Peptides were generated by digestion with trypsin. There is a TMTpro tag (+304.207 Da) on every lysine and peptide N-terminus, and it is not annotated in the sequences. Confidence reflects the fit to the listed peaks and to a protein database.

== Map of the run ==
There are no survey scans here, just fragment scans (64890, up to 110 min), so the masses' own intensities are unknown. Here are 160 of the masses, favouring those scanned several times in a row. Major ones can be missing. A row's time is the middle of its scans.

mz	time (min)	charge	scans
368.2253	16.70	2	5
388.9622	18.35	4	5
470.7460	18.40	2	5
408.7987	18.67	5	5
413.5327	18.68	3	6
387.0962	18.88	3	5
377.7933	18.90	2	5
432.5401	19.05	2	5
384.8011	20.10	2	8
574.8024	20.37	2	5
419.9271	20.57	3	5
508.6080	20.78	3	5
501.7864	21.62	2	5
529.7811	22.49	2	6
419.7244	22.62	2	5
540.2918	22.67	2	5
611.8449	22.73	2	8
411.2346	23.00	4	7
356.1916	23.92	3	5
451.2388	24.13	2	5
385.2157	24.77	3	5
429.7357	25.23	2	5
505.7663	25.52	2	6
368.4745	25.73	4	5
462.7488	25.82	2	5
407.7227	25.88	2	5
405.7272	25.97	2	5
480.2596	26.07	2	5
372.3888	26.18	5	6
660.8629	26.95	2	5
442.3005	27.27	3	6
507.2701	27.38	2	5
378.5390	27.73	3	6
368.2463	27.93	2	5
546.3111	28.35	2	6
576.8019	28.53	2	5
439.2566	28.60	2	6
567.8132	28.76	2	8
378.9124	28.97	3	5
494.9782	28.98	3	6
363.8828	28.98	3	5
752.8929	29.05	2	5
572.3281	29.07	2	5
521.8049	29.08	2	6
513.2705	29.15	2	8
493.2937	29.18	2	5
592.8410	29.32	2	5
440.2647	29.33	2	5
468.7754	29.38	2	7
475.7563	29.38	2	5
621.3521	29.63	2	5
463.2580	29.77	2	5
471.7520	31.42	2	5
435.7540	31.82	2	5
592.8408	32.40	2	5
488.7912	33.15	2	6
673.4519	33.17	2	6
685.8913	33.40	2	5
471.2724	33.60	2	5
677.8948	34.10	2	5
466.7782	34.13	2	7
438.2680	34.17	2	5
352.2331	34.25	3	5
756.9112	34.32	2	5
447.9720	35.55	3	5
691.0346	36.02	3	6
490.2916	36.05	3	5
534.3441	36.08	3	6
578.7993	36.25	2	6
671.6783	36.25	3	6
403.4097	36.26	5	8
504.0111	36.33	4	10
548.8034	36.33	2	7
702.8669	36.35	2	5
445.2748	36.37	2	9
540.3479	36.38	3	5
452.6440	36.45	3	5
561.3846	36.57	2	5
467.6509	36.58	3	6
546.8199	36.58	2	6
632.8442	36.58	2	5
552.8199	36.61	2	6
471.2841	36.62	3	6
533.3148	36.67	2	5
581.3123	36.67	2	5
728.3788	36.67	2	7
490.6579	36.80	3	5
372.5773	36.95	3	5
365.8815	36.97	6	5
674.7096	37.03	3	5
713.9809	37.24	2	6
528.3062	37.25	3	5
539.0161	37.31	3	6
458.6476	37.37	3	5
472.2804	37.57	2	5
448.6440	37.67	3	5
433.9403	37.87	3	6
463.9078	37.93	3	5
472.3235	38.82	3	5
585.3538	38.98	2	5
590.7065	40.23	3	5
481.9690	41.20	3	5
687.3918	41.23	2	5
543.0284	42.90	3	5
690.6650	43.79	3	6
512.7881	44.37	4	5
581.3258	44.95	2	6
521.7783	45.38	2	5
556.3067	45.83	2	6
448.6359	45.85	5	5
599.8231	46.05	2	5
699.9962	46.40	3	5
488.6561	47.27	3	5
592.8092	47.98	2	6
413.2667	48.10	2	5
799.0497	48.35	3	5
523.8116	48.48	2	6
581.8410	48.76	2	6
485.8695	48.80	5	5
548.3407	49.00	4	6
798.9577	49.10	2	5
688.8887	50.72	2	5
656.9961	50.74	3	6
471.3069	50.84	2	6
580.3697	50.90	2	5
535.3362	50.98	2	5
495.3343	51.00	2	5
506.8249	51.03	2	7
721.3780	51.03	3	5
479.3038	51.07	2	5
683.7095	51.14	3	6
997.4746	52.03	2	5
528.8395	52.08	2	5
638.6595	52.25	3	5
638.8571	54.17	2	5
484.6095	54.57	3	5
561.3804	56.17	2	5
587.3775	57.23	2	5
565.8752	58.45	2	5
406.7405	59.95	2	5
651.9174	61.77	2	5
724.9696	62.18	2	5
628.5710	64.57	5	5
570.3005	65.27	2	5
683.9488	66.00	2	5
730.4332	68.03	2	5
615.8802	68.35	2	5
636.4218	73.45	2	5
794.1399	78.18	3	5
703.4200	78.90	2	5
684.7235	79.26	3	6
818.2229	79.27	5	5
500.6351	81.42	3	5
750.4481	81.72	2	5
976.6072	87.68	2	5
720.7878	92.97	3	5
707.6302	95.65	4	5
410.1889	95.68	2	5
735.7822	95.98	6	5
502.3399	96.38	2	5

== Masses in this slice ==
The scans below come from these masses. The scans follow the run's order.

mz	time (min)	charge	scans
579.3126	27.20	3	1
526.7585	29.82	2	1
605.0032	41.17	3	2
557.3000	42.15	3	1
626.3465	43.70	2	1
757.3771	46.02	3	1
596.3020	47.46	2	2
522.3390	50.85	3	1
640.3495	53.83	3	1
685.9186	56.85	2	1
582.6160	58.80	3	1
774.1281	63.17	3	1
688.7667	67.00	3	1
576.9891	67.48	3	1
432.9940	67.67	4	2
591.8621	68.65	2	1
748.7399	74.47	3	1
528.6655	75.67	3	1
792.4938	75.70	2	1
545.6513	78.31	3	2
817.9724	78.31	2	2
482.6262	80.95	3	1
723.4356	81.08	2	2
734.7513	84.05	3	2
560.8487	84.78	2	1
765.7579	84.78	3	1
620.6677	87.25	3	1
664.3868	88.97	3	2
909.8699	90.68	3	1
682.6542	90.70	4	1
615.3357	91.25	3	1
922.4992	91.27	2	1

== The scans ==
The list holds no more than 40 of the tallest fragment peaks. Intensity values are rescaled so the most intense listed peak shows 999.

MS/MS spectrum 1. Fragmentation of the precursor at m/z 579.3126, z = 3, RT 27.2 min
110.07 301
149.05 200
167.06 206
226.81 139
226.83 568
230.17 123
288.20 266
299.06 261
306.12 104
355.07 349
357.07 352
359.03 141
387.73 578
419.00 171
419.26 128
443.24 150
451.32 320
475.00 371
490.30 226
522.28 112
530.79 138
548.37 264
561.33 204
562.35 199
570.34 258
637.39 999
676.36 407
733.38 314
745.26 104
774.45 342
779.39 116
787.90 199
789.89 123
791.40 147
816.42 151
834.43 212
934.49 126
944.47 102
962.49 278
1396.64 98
Fragment assignments:
451.32 y1
637.39 y3
774.45 y4
387.73 y4 2+
530.79 y7 2+
419.26 b1
490.30 b2
561.33 b3
676.36 b4
733.38 b5
834.43 b6
962.49 b7
562.35 y2-H2O
443.24 y5-NH3 2+
522.28 y7-NH3 2+
816.42 b6-H2O
944.47 b7-H2O
934.49 a7
110.07 H immonium
Putative IDs: {"NAADGTQHGEK": "99%"}

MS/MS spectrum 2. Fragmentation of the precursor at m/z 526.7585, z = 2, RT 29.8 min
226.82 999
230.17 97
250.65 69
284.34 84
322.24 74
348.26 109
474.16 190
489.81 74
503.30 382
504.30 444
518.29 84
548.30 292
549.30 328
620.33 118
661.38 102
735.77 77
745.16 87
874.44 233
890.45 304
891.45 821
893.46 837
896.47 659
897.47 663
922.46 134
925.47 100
Fragment assignments: no assignments
Putative IDs: not identified

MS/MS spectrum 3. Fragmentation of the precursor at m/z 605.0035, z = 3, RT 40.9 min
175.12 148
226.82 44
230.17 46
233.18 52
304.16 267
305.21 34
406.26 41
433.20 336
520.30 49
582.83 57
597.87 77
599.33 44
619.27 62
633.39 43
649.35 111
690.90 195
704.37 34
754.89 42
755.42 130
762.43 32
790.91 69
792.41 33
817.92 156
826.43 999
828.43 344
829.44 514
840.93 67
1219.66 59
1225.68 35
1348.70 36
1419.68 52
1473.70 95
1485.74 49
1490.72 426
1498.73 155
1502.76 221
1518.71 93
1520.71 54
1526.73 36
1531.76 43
Fragment assignments:
175.12 y1
304.16 y2
433.20 y3
619.27 y5
582.83 y7 2+
704.37 y9 2+
406.26 b1
520.30 b2
649.35 b3
762.43 b4
597.87 b5 2+
633.39 b6 2+
690.90 b7 2+
755.42 b8 2+
599.33 p-NH3 3+
305.21 whole tag
Putative IDs: {"TNELKADEER": "99%"}

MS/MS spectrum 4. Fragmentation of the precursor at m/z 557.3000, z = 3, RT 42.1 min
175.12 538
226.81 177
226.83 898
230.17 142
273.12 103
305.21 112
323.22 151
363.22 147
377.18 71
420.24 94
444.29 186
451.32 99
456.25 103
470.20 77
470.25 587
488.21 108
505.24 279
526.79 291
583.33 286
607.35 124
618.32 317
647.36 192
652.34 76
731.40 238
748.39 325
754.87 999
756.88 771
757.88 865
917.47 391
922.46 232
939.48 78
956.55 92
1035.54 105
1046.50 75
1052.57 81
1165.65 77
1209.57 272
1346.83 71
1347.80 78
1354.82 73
Fragment assignments:
175.12 y1
377.18 y3
505.24 y4
618.32 y5
731.40 y6
917.47 y8
1046.50 y9
1209.57 y10
939.48 b5
470.25 b5 2+
1052.57 b6
526.79 b6 2+
1165.65 b7
583.33 b7 2+
647.36 b8 2+
748.39 b10 2+
273.12 y2-NH3
488.21 y4-NH3
607.35 b2-NH3
922.46 b5-NH3
1035.54 b6-NH3
305.21 whole tag
Putative IDs: {"RYEGEIIQSDR": "70%", "RYEGEILQSDR": "30%"}

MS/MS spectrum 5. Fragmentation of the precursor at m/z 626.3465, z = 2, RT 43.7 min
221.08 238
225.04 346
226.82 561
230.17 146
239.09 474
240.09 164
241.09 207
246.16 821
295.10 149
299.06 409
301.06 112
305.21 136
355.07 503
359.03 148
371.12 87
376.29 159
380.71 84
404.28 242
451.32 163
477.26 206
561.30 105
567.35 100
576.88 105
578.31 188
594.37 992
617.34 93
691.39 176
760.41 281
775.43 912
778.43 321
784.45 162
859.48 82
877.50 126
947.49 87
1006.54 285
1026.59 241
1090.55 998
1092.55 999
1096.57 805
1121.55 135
Fragment assignments:
246.16 y2
561.30 y5
775.43 y7
477.26 b2
578.31 b3
691.39 b4
778.43 b5
877.50 b6
1006.54 b7
760.41 b5-H2O
859.48 b6-H2O
617.34 p-H2O 2+
305.21 whole tag
Putative IDs: {"GDTLSVEAR": "99%"}

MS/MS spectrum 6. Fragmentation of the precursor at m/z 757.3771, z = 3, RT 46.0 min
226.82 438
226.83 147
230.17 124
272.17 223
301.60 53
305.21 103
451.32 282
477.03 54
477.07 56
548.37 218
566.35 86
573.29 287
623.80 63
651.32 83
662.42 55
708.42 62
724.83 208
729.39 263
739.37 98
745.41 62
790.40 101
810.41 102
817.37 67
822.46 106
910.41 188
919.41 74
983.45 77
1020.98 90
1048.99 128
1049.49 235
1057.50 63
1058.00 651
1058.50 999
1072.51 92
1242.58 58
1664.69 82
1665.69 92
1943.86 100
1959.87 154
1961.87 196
Fragment assignments:
451.32 y1
566.35 y2
708.42 y4
822.46 y5
810.41 y11 2+
651.32 b4
623.80 b8 2+
724.83 b10 2+
817.37 b12 2+
910.41 b14 2+
790.40 b5-NH3
305.21 whole tag
Putative IDs: {"GSSDRYFQ(deam)SDNAADK": "95%"}

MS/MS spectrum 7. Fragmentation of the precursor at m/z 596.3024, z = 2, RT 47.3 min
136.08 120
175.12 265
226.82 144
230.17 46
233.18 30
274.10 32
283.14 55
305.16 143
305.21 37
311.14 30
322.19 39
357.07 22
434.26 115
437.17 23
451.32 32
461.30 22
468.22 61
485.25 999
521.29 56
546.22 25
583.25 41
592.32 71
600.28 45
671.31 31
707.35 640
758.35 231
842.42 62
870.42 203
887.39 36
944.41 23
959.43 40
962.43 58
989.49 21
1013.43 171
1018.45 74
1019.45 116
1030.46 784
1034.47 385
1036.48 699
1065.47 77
Fragment assignments:
175.12 y1
322.19 y2
485.25 y3
600.28 y4
671.31 y5
758.35 y6
434.26 b1
521.29 b2
592.32 b3
707.35 b4
870.42 b5
305.16 y2-NH3
468.22 y3-NH3
583.25 y4-NH3
842.42 a5
274.10 SAD internal
283.14 YF-CO internal
311.14 YF internal
437.17 SADY internal
136.08 Y immonium
305.21 whole tag
Putative IDs: {"ESADYFR": "99%"}

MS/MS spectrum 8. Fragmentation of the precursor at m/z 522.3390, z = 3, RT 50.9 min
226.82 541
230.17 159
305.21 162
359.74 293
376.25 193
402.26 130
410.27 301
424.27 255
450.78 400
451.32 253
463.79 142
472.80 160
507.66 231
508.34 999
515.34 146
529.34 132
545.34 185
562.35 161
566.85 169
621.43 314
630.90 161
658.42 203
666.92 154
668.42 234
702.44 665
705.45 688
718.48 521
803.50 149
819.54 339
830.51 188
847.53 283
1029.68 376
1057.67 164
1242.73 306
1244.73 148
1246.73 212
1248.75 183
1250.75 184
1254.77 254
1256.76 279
Fragment assignments:
451.32 y1
508.34 y2
621.43 y3
718.48 y4
359.74 y4 2+
410.27 y5 2+
847.53 b5
424.27 b5 2+
472.80 b6 2+
1057.67 b7
529.34 b7 2+
545.34 b2-NH3
658.42 b3-NH3
830.51 b5-NH3
463.79 b6-H2O 2+
819.54 a5
1029.68 a7
305.21 whole tag
Putative IDs: {"RTLATPIGK": "99%"}

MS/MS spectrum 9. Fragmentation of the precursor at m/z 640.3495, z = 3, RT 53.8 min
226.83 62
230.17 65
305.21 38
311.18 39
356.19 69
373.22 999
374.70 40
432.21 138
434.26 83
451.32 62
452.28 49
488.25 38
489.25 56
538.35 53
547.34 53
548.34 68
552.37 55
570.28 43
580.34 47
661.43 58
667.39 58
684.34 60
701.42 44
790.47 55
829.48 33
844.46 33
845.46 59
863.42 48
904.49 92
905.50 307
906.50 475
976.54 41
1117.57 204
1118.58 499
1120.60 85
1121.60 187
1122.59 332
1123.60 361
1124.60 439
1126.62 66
Fragment assignments:
451.32 y1
552.37 y2
667.39 y3
374.70 b4 2+
863.42 b5
432.21 b5 2+
570.28 b7 2+
684.34 b9 2+
548.34 a2
305.21 whole tag
Putative IDs: {"RDGDDIYLDTK": "90%"}

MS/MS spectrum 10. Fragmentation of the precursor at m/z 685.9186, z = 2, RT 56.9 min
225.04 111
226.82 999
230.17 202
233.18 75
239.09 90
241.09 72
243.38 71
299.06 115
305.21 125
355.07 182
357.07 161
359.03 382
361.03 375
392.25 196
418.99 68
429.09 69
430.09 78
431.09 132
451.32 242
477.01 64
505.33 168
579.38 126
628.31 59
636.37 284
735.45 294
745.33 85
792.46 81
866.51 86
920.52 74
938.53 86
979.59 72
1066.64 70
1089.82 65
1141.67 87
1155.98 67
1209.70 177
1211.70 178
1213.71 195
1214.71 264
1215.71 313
Fragment assignments:
451.32 y1
579.38 y2
866.51 y5
979.59 y6
392.25 b1
505.33 b2
636.37 b3
792.46 b5
920.52 b6
305.21 whole tag
Putative IDs: {"SLMVGQK": "99%"}

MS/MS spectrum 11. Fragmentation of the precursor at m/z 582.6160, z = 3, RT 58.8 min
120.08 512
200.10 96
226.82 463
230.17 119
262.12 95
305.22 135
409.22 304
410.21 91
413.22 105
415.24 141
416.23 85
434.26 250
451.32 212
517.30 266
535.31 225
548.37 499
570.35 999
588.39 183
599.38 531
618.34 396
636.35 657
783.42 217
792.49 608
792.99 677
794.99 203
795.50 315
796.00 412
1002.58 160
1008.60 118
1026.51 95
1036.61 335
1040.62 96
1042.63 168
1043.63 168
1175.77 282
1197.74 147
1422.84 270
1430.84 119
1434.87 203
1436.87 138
Fragment assignments:
434.26 b1
535.31 b2
636.35 b3
783.42 b4
1026.51 b6
200.10 y2-H2O
517.30 b2-H2O
618.34 b3-H2O
120.08 F immonium
305.22 whole tag
Putative IDs: {"ETTFNELM(ox)NQQA": "90%"}

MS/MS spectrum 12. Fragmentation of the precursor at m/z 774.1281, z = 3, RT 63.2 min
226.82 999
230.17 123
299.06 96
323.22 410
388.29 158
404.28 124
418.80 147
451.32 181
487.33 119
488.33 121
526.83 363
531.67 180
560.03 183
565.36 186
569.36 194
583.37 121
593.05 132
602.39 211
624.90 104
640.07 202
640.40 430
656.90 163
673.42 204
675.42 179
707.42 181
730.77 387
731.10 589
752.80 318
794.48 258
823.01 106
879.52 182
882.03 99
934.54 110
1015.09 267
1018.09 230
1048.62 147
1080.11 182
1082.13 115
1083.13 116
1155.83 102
Fragment assignments:
451.32 y1
565.36 y2
794.48 y4
418.80 b2 2+
526.83 b4 2+
583.37 b5 2+
656.90 b6 2+
707.42 b7 2+
752.80 p-CH4SO 3+
Putative IDs: {"KVTDLM(ox)TLTQNK": "99%"}

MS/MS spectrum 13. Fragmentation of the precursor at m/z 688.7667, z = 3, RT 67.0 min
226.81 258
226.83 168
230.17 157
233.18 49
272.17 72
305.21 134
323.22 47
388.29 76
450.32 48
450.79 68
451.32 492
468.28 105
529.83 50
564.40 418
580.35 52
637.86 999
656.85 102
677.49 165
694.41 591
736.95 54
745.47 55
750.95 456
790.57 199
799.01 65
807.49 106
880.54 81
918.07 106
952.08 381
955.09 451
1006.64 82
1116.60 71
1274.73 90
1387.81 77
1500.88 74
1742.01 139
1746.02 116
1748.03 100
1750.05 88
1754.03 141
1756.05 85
Fragment assignments:
451.32 y1
564.40 y2
677.49 y3
790.57 y4
1006.64 y6
799.01 y9 2+
468.28 b1
450.79 b2 2+
529.83 b4 2+
580.35 b5 2+
1274.73 b6
637.86 b6 2+
1387.81 b7
694.41 b7 2+
1500.88 b8
750.95 b8 2+
807.49 b9 2+
305.21 whole tag
Putative IDs: {"YKGTTDLIIK": "99%"}

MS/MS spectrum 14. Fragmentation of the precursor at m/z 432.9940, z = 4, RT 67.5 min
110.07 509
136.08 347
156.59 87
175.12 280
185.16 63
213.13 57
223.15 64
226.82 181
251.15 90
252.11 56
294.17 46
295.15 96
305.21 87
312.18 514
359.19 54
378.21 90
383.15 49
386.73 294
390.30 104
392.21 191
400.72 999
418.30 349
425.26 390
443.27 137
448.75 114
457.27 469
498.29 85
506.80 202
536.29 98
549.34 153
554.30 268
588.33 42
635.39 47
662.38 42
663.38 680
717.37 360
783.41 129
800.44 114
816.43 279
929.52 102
Fragment assignments:
175.12 y1
312.18 y2
156.59 y2 2+
425.26 y3
213.13 y3 2+
554.30 y4
717.37 y5
359.19 y5 2+
816.43 y6
929.52 y7
418.30 b1
549.34 b2
663.38 b3
800.44 b4
400.72 b4 2+
457.27 b5 2+
506.80 b6 2+
588.33 b7 2+
294.17 y2-H2O
295.15 y2-NH3
536.29 y4-H2O
783.41 b4-NH3
392.21 b4-NH3 2+
448.75 b5-NH3 2+
498.29 b6-NH3 2+
390.30 a1
635.39 a3
223.15 HL-CO internal
251.15 HL internal
252.11 NH internal
383.15 MNH internal
110.07 H immonium
136.08 Y immonium
305.21 whole tag
Putative IDs: {"IMNHLVYELHR": "99%"}

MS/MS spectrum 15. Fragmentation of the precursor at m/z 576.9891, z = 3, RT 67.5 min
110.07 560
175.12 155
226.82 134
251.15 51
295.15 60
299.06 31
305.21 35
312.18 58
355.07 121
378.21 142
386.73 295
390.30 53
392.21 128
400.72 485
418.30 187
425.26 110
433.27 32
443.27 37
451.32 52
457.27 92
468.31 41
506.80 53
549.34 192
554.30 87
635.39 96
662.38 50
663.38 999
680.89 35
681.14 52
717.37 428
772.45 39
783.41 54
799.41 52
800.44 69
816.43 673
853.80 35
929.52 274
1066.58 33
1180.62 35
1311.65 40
The same neutral mass as scan 14, in a different charge state and at about the same time. The peaks in common include that scan's b6 2+, y1, y2, y3, y4, y5, y6 and y7.
Fragment assignments:
175.12 y1
312.18 y2
425.26 y3
554.30 y4
717.37 y5
816.43 y6
929.52 y7
1066.58 y8
1180.62 y9
1311.65 y10
418.30 b1
549.34 b2
663.38 b3
800.44 b4
400.72 b4 2+
457.27 b5 2+
506.80 b6 2+
295.15 y2-NH3
799.41 y6-NH3
783.41 b4-NH3
392.21 b4-NH3 2+
390.30 a1
635.39 a3
772.45 a4
251.15 HL internal
110.07 H immonium
305.21 whole tag
Putative IDs: {"IMNHLVYELHR": "99%"}

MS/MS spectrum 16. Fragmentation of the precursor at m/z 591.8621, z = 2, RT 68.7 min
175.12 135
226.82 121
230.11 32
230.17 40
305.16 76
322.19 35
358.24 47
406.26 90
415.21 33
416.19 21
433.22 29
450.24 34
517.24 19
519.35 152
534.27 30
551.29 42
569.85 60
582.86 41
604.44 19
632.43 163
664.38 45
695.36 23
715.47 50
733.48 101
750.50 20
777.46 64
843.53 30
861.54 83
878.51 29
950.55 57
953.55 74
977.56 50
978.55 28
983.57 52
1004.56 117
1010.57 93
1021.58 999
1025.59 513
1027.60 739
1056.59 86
Fragment assignments:
175.12 y1
322.19 y2
450.24 y3
551.29 y4
664.38 y5
777.46 y6
406.26 b1
519.35 b2
632.43 b3
733.48 b4
861.54 b5
305.16 y2-NH3
433.22 y3-NH3
534.27 y4-NH3
715.47 b4-H2O
843.53 b5-H2O
604.44 a3
582.86 p-H2O 2+
Putative IDs: {"TLLTQFR": "99%"}

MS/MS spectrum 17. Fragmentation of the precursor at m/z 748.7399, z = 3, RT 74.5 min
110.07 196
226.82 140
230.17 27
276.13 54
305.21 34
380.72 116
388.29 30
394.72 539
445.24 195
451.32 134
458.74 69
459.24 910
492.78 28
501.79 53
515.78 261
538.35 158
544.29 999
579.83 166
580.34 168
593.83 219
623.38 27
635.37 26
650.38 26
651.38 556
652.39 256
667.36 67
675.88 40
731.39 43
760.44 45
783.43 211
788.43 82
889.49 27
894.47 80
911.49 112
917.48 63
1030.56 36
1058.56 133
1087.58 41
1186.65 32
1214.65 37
Fragment assignments:
451.32 y1
538.35 y2
652.39 y3
783.43 y4
911.49 y5
1058.56 y6
1214.65 y8
580.34 b3
651.38 b4
788.43 b5
394.72 b5 2+
917.48 b6
459.24 b6 2+
1030.56 b7
515.78 b7 2+
1087.58 b8
544.29 b8 2+
1186.65 b9
593.83 b9 2+
667.36 b10 2+
731.39 b11 2+
635.37 y3-NH3
894.47 y5-NH3
623.38 a4
760.44 a5
889.49 a6
276.13 FQ internal
110.07 H immonium
305.21 whole tag
Putative IDs: {"FGAAHELGVFQMNSK": "99%"}

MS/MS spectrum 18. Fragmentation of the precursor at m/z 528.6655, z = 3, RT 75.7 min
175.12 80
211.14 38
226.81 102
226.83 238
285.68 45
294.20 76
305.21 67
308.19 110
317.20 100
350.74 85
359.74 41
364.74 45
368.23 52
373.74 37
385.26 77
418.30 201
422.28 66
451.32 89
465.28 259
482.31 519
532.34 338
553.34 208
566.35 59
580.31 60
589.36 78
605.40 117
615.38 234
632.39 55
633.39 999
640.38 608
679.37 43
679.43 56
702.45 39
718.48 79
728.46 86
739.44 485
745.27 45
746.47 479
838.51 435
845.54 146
Fragment assignments:
175.12 y1
385.26 y3
482.31 y4
553.34 y5
640.38 y6
739.44 y7
838.51 y8
418.30 b1
532.34 b2
633.39 b3
746.47 b4
845.54 b5
368.23 y3-NH3
465.28 y4-NH3
615.38 b3-H2O
728.46 b4-H2O
605.40 a3
718.48 a4
211.14 PL internal
305.21 whole tag
Putative IDs: {"INTIVVSAPPLR": "99%"}

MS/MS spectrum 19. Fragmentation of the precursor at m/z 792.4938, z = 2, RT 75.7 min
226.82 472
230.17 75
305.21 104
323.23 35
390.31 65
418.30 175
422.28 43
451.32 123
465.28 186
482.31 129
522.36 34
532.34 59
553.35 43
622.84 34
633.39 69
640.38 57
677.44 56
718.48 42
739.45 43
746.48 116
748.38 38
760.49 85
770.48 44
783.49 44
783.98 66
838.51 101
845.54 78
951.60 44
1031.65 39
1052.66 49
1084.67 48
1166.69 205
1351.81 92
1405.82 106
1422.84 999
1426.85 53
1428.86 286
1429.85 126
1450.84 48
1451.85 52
Same neutral mass as scan 18, at another charge and at about the same time. Shared peaks include that scan's b3, b4, b5, y4, y5, y6, y7 and y8.
Fragment assignments:
482.31 y4
553.35 y5
640.38 y6
739.45 y7
838.51 y8
951.60 y9
1052.66 y10
1166.69 y11
418.30 b1
532.34 b2
633.39 b3
746.48 b4
845.54 b5
1031.65 b7
465.28 y4-NH3
1084.67 b8-H2O
390.31 a1
718.48 a4
783.49 p-H2O 2+
783.98 p-NH3 2+
305.21 whole tag
Putative IDs: {"INTIVVSAPPLR": "99%"}

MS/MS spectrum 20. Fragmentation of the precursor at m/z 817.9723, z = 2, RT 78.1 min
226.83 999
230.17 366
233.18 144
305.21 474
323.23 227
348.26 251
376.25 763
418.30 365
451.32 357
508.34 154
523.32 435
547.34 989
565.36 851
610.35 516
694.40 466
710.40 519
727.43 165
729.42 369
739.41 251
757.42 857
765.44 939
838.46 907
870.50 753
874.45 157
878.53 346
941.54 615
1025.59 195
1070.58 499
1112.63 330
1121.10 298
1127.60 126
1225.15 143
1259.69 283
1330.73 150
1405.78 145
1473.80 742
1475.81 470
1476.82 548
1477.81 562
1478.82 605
Fragment assignments:
451.32 y1
508.34 y2
565.36 y3
694.40 y4
765.44 y5
878.53 y6
1025.59 y7
1112.63 y8
1259.69 y9
376.25 b1
523.32 b2
610.35 b3
757.42 b4
870.50 b5
941.54 b6
1070.58 b7
1127.60 b8
739.41 b4-H2O
348.26 a1
729.42 a4
305.21 whole tag
Putative IDs: {"AFSFIAEGGK": "99%"}

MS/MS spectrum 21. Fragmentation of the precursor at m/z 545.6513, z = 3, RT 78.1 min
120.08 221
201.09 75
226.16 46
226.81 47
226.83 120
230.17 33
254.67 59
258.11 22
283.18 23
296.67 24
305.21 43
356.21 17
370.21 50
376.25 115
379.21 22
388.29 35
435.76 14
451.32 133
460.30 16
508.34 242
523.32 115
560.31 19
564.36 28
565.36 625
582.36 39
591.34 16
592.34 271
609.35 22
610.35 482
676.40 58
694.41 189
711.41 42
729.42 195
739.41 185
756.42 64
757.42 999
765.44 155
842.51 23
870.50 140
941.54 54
Same neutral mass as scan 20, at another charge and at about the same time. Recurring here: that scan's b4, b5, b6, y1, y2, y3, y4 and y5.
Fragment assignments:
451.32 y1
226.16 y1 2+
508.34 y2
254.67 y2 2+
565.36 y3
283.18 y3 2+
694.41 y4
765.44 y5
376.25 b1
523.32 b2
610.35 b3
757.42 b4
870.50 b5
941.54 b6
676.40 y4-H2O
592.34 b3-H2O
739.41 b4-H2O
582.36 a3
729.42 a4
842.51 a5
201.09 AE internal
258.11 AEG internal
120.08 F immonium
305.21 whole tag
Putative IDs: {"AFSFIAEGGK": "99%"}

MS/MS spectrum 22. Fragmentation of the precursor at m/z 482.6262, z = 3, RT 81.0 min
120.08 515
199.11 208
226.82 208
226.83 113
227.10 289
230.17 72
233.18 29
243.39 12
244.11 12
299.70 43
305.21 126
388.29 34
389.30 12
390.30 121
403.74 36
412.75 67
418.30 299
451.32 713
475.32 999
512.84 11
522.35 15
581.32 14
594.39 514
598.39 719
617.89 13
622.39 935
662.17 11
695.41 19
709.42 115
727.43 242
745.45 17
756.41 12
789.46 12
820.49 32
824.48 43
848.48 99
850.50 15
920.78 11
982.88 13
Fragment assignments:
451.32 y1
598.39 y2
299.70 y2 2+
727.43 y3
824.48 y4
412.75 y4 2+
418.30 b1
475.32 b2
622.39 b3
848.48 b5
709.42 y3-H2O
403.74 y4-H2O 2+
390.30 a1
594.39 a3
820.49 a5
199.11 PE-CO internal
227.10 PE internal
120.08 F immonium
305.21 whole tag
Putative IDs: {"IGFPEFK": "99%"}

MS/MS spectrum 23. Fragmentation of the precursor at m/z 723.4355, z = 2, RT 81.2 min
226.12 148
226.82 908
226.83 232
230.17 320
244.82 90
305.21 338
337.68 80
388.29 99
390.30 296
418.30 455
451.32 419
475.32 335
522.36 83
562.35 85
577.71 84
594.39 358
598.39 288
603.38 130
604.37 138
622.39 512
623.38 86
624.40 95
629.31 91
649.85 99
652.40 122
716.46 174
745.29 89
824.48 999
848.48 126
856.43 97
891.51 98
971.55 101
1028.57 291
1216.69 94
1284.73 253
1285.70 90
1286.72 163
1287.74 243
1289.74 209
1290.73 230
Same neutral mass as scan 22, at another charge and at about the same time. The peaks in common include scan 22's b1, b2, b3, b5, y1, y2 and y4.
Fragment assignments:
451.32 y1
598.39 y2
824.48 y4
971.55 y5
1028.57 y6
418.30 b1
475.32 b2
622.39 b3
848.48 b5
604.37 b3-H2O
390.30 a1
594.39 a3
305.21 whole tag
Putative IDs: {"IGFPEFK": "98%"}

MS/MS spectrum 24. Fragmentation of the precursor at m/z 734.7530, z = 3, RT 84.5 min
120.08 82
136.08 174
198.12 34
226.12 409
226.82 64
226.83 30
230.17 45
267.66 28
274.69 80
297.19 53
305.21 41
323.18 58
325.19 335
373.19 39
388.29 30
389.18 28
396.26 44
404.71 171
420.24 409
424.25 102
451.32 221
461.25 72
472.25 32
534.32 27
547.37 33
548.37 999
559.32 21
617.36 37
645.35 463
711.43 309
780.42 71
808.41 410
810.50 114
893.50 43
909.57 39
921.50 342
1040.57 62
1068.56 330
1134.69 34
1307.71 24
Fragment assignments:
451.32 y1
548.37 y2
274.69 y2 2+
711.43 y3
810.50 y4
909.57 y5
1134.69 y7
420.24 b1
645.35 b3
808.41 b4
921.50 b5
1068.56 b6
617.36 a3
780.42 a4
893.50 a5
1040.57 a6
198.12 PQ-CO internal
226.12 PQ internal
325.19 PQV internal
373.19 FPQ internal
389.18 PQY internal
424.25 PQVV internal
472.25 FPQV internal
120.08 F immonium
136.08 Y immonium
305.21 whole tag
Putative IDs: {"DPQYLFPQVVYPK": "99%"}

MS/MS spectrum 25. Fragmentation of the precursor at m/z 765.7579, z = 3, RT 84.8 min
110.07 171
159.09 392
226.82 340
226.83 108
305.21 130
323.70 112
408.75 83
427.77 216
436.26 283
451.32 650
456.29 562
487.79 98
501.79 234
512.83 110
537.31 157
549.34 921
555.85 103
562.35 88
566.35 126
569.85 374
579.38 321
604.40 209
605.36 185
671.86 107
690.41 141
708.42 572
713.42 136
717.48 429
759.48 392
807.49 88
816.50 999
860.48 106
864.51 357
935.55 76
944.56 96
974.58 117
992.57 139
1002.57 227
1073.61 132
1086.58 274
Fragment assignments:
451.32 y1
579.38 y2
708.42 y3
807.49 y4
864.51 y5
935.55 y6
992.57 y7
436.26 b1
549.34 b2
759.48 b4
816.50 b5
1002.57 b6
1073.61 b7
562.35 y2-NH3
690.41 y3-H2O
974.58 a6
159.09 W immonium
305.21 whole tag
Putative IDs: {"MIPLGWAETGAGVEQK": "99%"}

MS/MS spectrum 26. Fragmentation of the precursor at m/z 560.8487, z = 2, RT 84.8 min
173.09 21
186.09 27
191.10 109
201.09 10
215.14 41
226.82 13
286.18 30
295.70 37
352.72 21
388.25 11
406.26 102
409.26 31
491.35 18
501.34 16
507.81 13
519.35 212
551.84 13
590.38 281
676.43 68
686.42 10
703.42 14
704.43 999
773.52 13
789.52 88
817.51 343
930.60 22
Fragment assignments:
191.10 y2
406.26 b1
519.35 b2
590.38 b3
704.43 b4
817.51 b5
930.60 b6
173.09 y2-H2O
286.18 y3-H2O
501.34 b2-H2O
686.42 b4-H2O
491.35 a2
676.43 a4
789.52 a5
551.84 p-H2O 2+
186.09 AN internal
215.14 LT internal
Putative IDs: {"TIANLLTA": "99%"}

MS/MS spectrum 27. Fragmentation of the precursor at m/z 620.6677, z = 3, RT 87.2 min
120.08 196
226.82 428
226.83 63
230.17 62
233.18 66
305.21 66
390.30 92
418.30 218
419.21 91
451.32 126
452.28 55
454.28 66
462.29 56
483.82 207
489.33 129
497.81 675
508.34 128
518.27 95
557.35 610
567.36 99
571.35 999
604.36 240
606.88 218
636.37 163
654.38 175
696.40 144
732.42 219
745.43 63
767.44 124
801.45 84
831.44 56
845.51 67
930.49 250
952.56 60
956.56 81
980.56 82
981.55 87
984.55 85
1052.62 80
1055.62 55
Fragment assignments:
419.21 y3
518.27 y4
831.44 y7
452.28 b1
654.38 b3
801.45 b4
930.49 b5
454.28 y4-CH4SO
567.36 y5-CH4SO
696.40 y6-CH4SO
767.44 y7-CH4SO
636.37 b3-H2O
120.08 F immonium
305.21 whole tag
Putative IDs: {"FTTFEVAELVM(ox)PR": "99%"}

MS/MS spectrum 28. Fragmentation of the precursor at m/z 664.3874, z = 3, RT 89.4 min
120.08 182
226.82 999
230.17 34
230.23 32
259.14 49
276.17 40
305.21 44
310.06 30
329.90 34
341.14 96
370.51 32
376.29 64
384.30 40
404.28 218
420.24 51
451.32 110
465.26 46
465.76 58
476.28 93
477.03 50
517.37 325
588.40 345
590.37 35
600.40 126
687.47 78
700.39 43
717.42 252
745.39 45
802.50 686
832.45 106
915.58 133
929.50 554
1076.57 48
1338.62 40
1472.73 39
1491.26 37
Fragment assignments:
276.17 y2
476.28 y4
717.42 y6
832.45 y7
929.50 y8
465.26 y8 2+
1076.57 y9
404.28 b1
517.37 b2
588.40 b3
687.47 b4
802.50 b5
915.58 b6
259.14 y2-NH3
700.39 y6-NH3
376.29 a1
341.14 PDQ internal
120.08 F immonium
305.21 whole tag
Putative IDs: {"VLAVDLFPDQLTVTR": "99%"}

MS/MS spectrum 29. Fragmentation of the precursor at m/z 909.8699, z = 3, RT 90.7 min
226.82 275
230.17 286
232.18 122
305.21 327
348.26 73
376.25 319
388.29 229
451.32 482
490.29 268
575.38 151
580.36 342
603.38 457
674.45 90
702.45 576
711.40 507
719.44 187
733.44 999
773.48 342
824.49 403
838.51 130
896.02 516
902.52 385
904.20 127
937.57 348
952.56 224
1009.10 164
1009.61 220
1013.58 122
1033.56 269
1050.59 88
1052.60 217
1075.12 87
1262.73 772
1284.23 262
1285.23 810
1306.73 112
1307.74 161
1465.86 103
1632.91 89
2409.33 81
Fragment assignments:
451.32 y1
580.36 y2
711.40 y3
824.49 y4
937.57 y5
1052.60 y6
1262.73 y8
1013.58 y12 2+
376.25 b1
490.29 b2
603.38 b3
702.45 b4
773.48 b5
902.52 b6
1033.56 b7
1465.86 b8
733.44 b8 2+
838.51 b10 2+
896.02 b11 2+
952.56 b12 2+
1009.10 b13 2+
348.26 a1
575.38 a3
674.45 a4
904.20 p-NH3 3+
305.21 whole tag
1009.61 b13 2+ iso1
Putative IDs: {"ANLVAEMKPLDILMEK": "99%"}

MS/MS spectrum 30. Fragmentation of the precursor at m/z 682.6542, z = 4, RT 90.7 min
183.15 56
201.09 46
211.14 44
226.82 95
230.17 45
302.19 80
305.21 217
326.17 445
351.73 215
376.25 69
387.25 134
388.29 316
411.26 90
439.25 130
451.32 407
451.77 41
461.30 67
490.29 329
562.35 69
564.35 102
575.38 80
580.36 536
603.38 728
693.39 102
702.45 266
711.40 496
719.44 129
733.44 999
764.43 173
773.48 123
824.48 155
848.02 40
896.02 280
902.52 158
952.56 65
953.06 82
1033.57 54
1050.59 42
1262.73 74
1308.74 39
Same neutral mass as scan 29, in a different charge state and at about the same time. Shared peaks include that scan's b8 2+, b11 2+, b12 2+, y1, y2, y3, y4 and y8.
Fragment assignments:
451.32 y1
580.36 y2
711.40 y3
824.48 y4
1262.73 y8
848.02 y9 2+
376.25 b1
490.29 b2
603.38 b3
702.45 b4
773.48 b5
902.52 b6
1033.57 b7
733.44 b8 2+
896.02 b11 2+
952.56 b12 2+
562.35 y2-H2O
693.39 y3-H2O
575.38 a3
183.15 PL-CO internal
201.09 AE internal
211.14 PL internal
326.17 PLD internal
439.25 PLDI internal
564.35 MK internal
764.43 AEMK internal
305.21 whole tag
953.06 b12 2+ iso1
Putative IDs: {"ANLVAEMKPLDILMEK": "99%"}

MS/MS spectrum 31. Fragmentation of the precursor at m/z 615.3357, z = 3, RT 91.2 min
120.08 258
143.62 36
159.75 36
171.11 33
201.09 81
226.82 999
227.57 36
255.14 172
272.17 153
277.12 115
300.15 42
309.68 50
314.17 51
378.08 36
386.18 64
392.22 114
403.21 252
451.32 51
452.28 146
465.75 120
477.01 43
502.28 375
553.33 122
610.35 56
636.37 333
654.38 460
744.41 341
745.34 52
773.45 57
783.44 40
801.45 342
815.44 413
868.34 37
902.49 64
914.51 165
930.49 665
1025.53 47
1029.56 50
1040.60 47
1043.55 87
Relative to scan 27, this peptide measures about 16.00 Da lighter. The peaks in common include that scan's b1, b3, b4 and b5. Moved by the same mass: that scan's y3 to 403.21, y4 to 502.28, y7 to 815.44.
Fragment assignments:
272.17 y2
403.21 y3
502.28 y4
744.41 y6
815.44 y7
914.51 y8
1043.55 y9
452.28 b1
553.33 b2
654.38 b3
801.45 b4
930.49 b5
1029.56 b6
255.14 y2-NH3
386.18 y3-NH3
636.37 b3-H2O
783.44 b4-H2O
773.45 a4
902.49 a5
171.11 VA internal
201.09 AE internal
277.12 FE internal
300.15 EVA internal
314.17 AEL internal
120.08 F immonium
Putative IDs: {"FTTFEVAELVMPR": "99%"}

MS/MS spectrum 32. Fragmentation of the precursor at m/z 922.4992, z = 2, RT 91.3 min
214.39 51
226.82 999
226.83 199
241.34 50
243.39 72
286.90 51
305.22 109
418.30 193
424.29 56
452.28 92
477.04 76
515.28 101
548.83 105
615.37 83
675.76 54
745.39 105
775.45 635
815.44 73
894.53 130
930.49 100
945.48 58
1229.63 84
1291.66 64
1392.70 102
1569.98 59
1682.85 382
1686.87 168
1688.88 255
The same neutral mass as scan 31, in a different charge state and at about the same time. Shared peaks include scan 31's b1, b5 and y7.
Fragment assignments:
615.37 y5
815.44 y7
1291.66 y11
1392.70 y12
452.28 b1
930.49 b5
1229.63 b8
424.29 a1
305.22 whole tag
Putative IDs: {"FTTFEVAELVMPR": "90%"}

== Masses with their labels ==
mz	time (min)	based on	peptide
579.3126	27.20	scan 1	NAADGTQHGEK
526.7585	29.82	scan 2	unlabelled
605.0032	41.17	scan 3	TNELKADEER
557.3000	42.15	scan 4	RYEGEIIQSDR (I or L uncertain)
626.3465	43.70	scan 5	GDTLSVEAR
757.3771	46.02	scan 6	GSSDRYFQ(deam)SDNAADK
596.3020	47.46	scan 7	ESADYFR
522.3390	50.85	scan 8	RTLATPIGK
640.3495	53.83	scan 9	RDGDDIYLDTK
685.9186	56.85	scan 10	SLMVGQK
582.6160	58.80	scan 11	ETTFNELM(ox)NQQA
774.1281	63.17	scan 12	KVTDLM(ox)TLTQNK
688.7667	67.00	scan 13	YKGTTDLIIK
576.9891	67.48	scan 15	IMNHLVYELHR
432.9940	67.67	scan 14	IMNHLVYELHR
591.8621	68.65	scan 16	TLLTQFR
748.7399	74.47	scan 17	FGAAHELGVFQMNSK
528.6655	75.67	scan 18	INTIVVSAPPLR
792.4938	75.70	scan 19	INTIVVSAPPLR
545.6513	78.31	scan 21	AFSFIAEGGK
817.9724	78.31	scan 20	AFSFIAEGGK
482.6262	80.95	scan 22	IGFPEFK
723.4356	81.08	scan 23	IGFPEFK
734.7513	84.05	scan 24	DPQYLFPQVVYPK
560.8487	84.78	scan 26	TIANLLTA
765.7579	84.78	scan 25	MIPLGWAETGAGVEQK
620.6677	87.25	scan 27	FTTFEVAELVM(ox)PR
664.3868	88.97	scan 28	VLAVDLFPDQLTVTR
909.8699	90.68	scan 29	ANLVAEMKPLDILMEK
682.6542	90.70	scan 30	ANLVAEMKPLDILMEK
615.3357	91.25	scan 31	FTTFEVAELVMPR
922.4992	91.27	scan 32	FTTFEVAELVMPR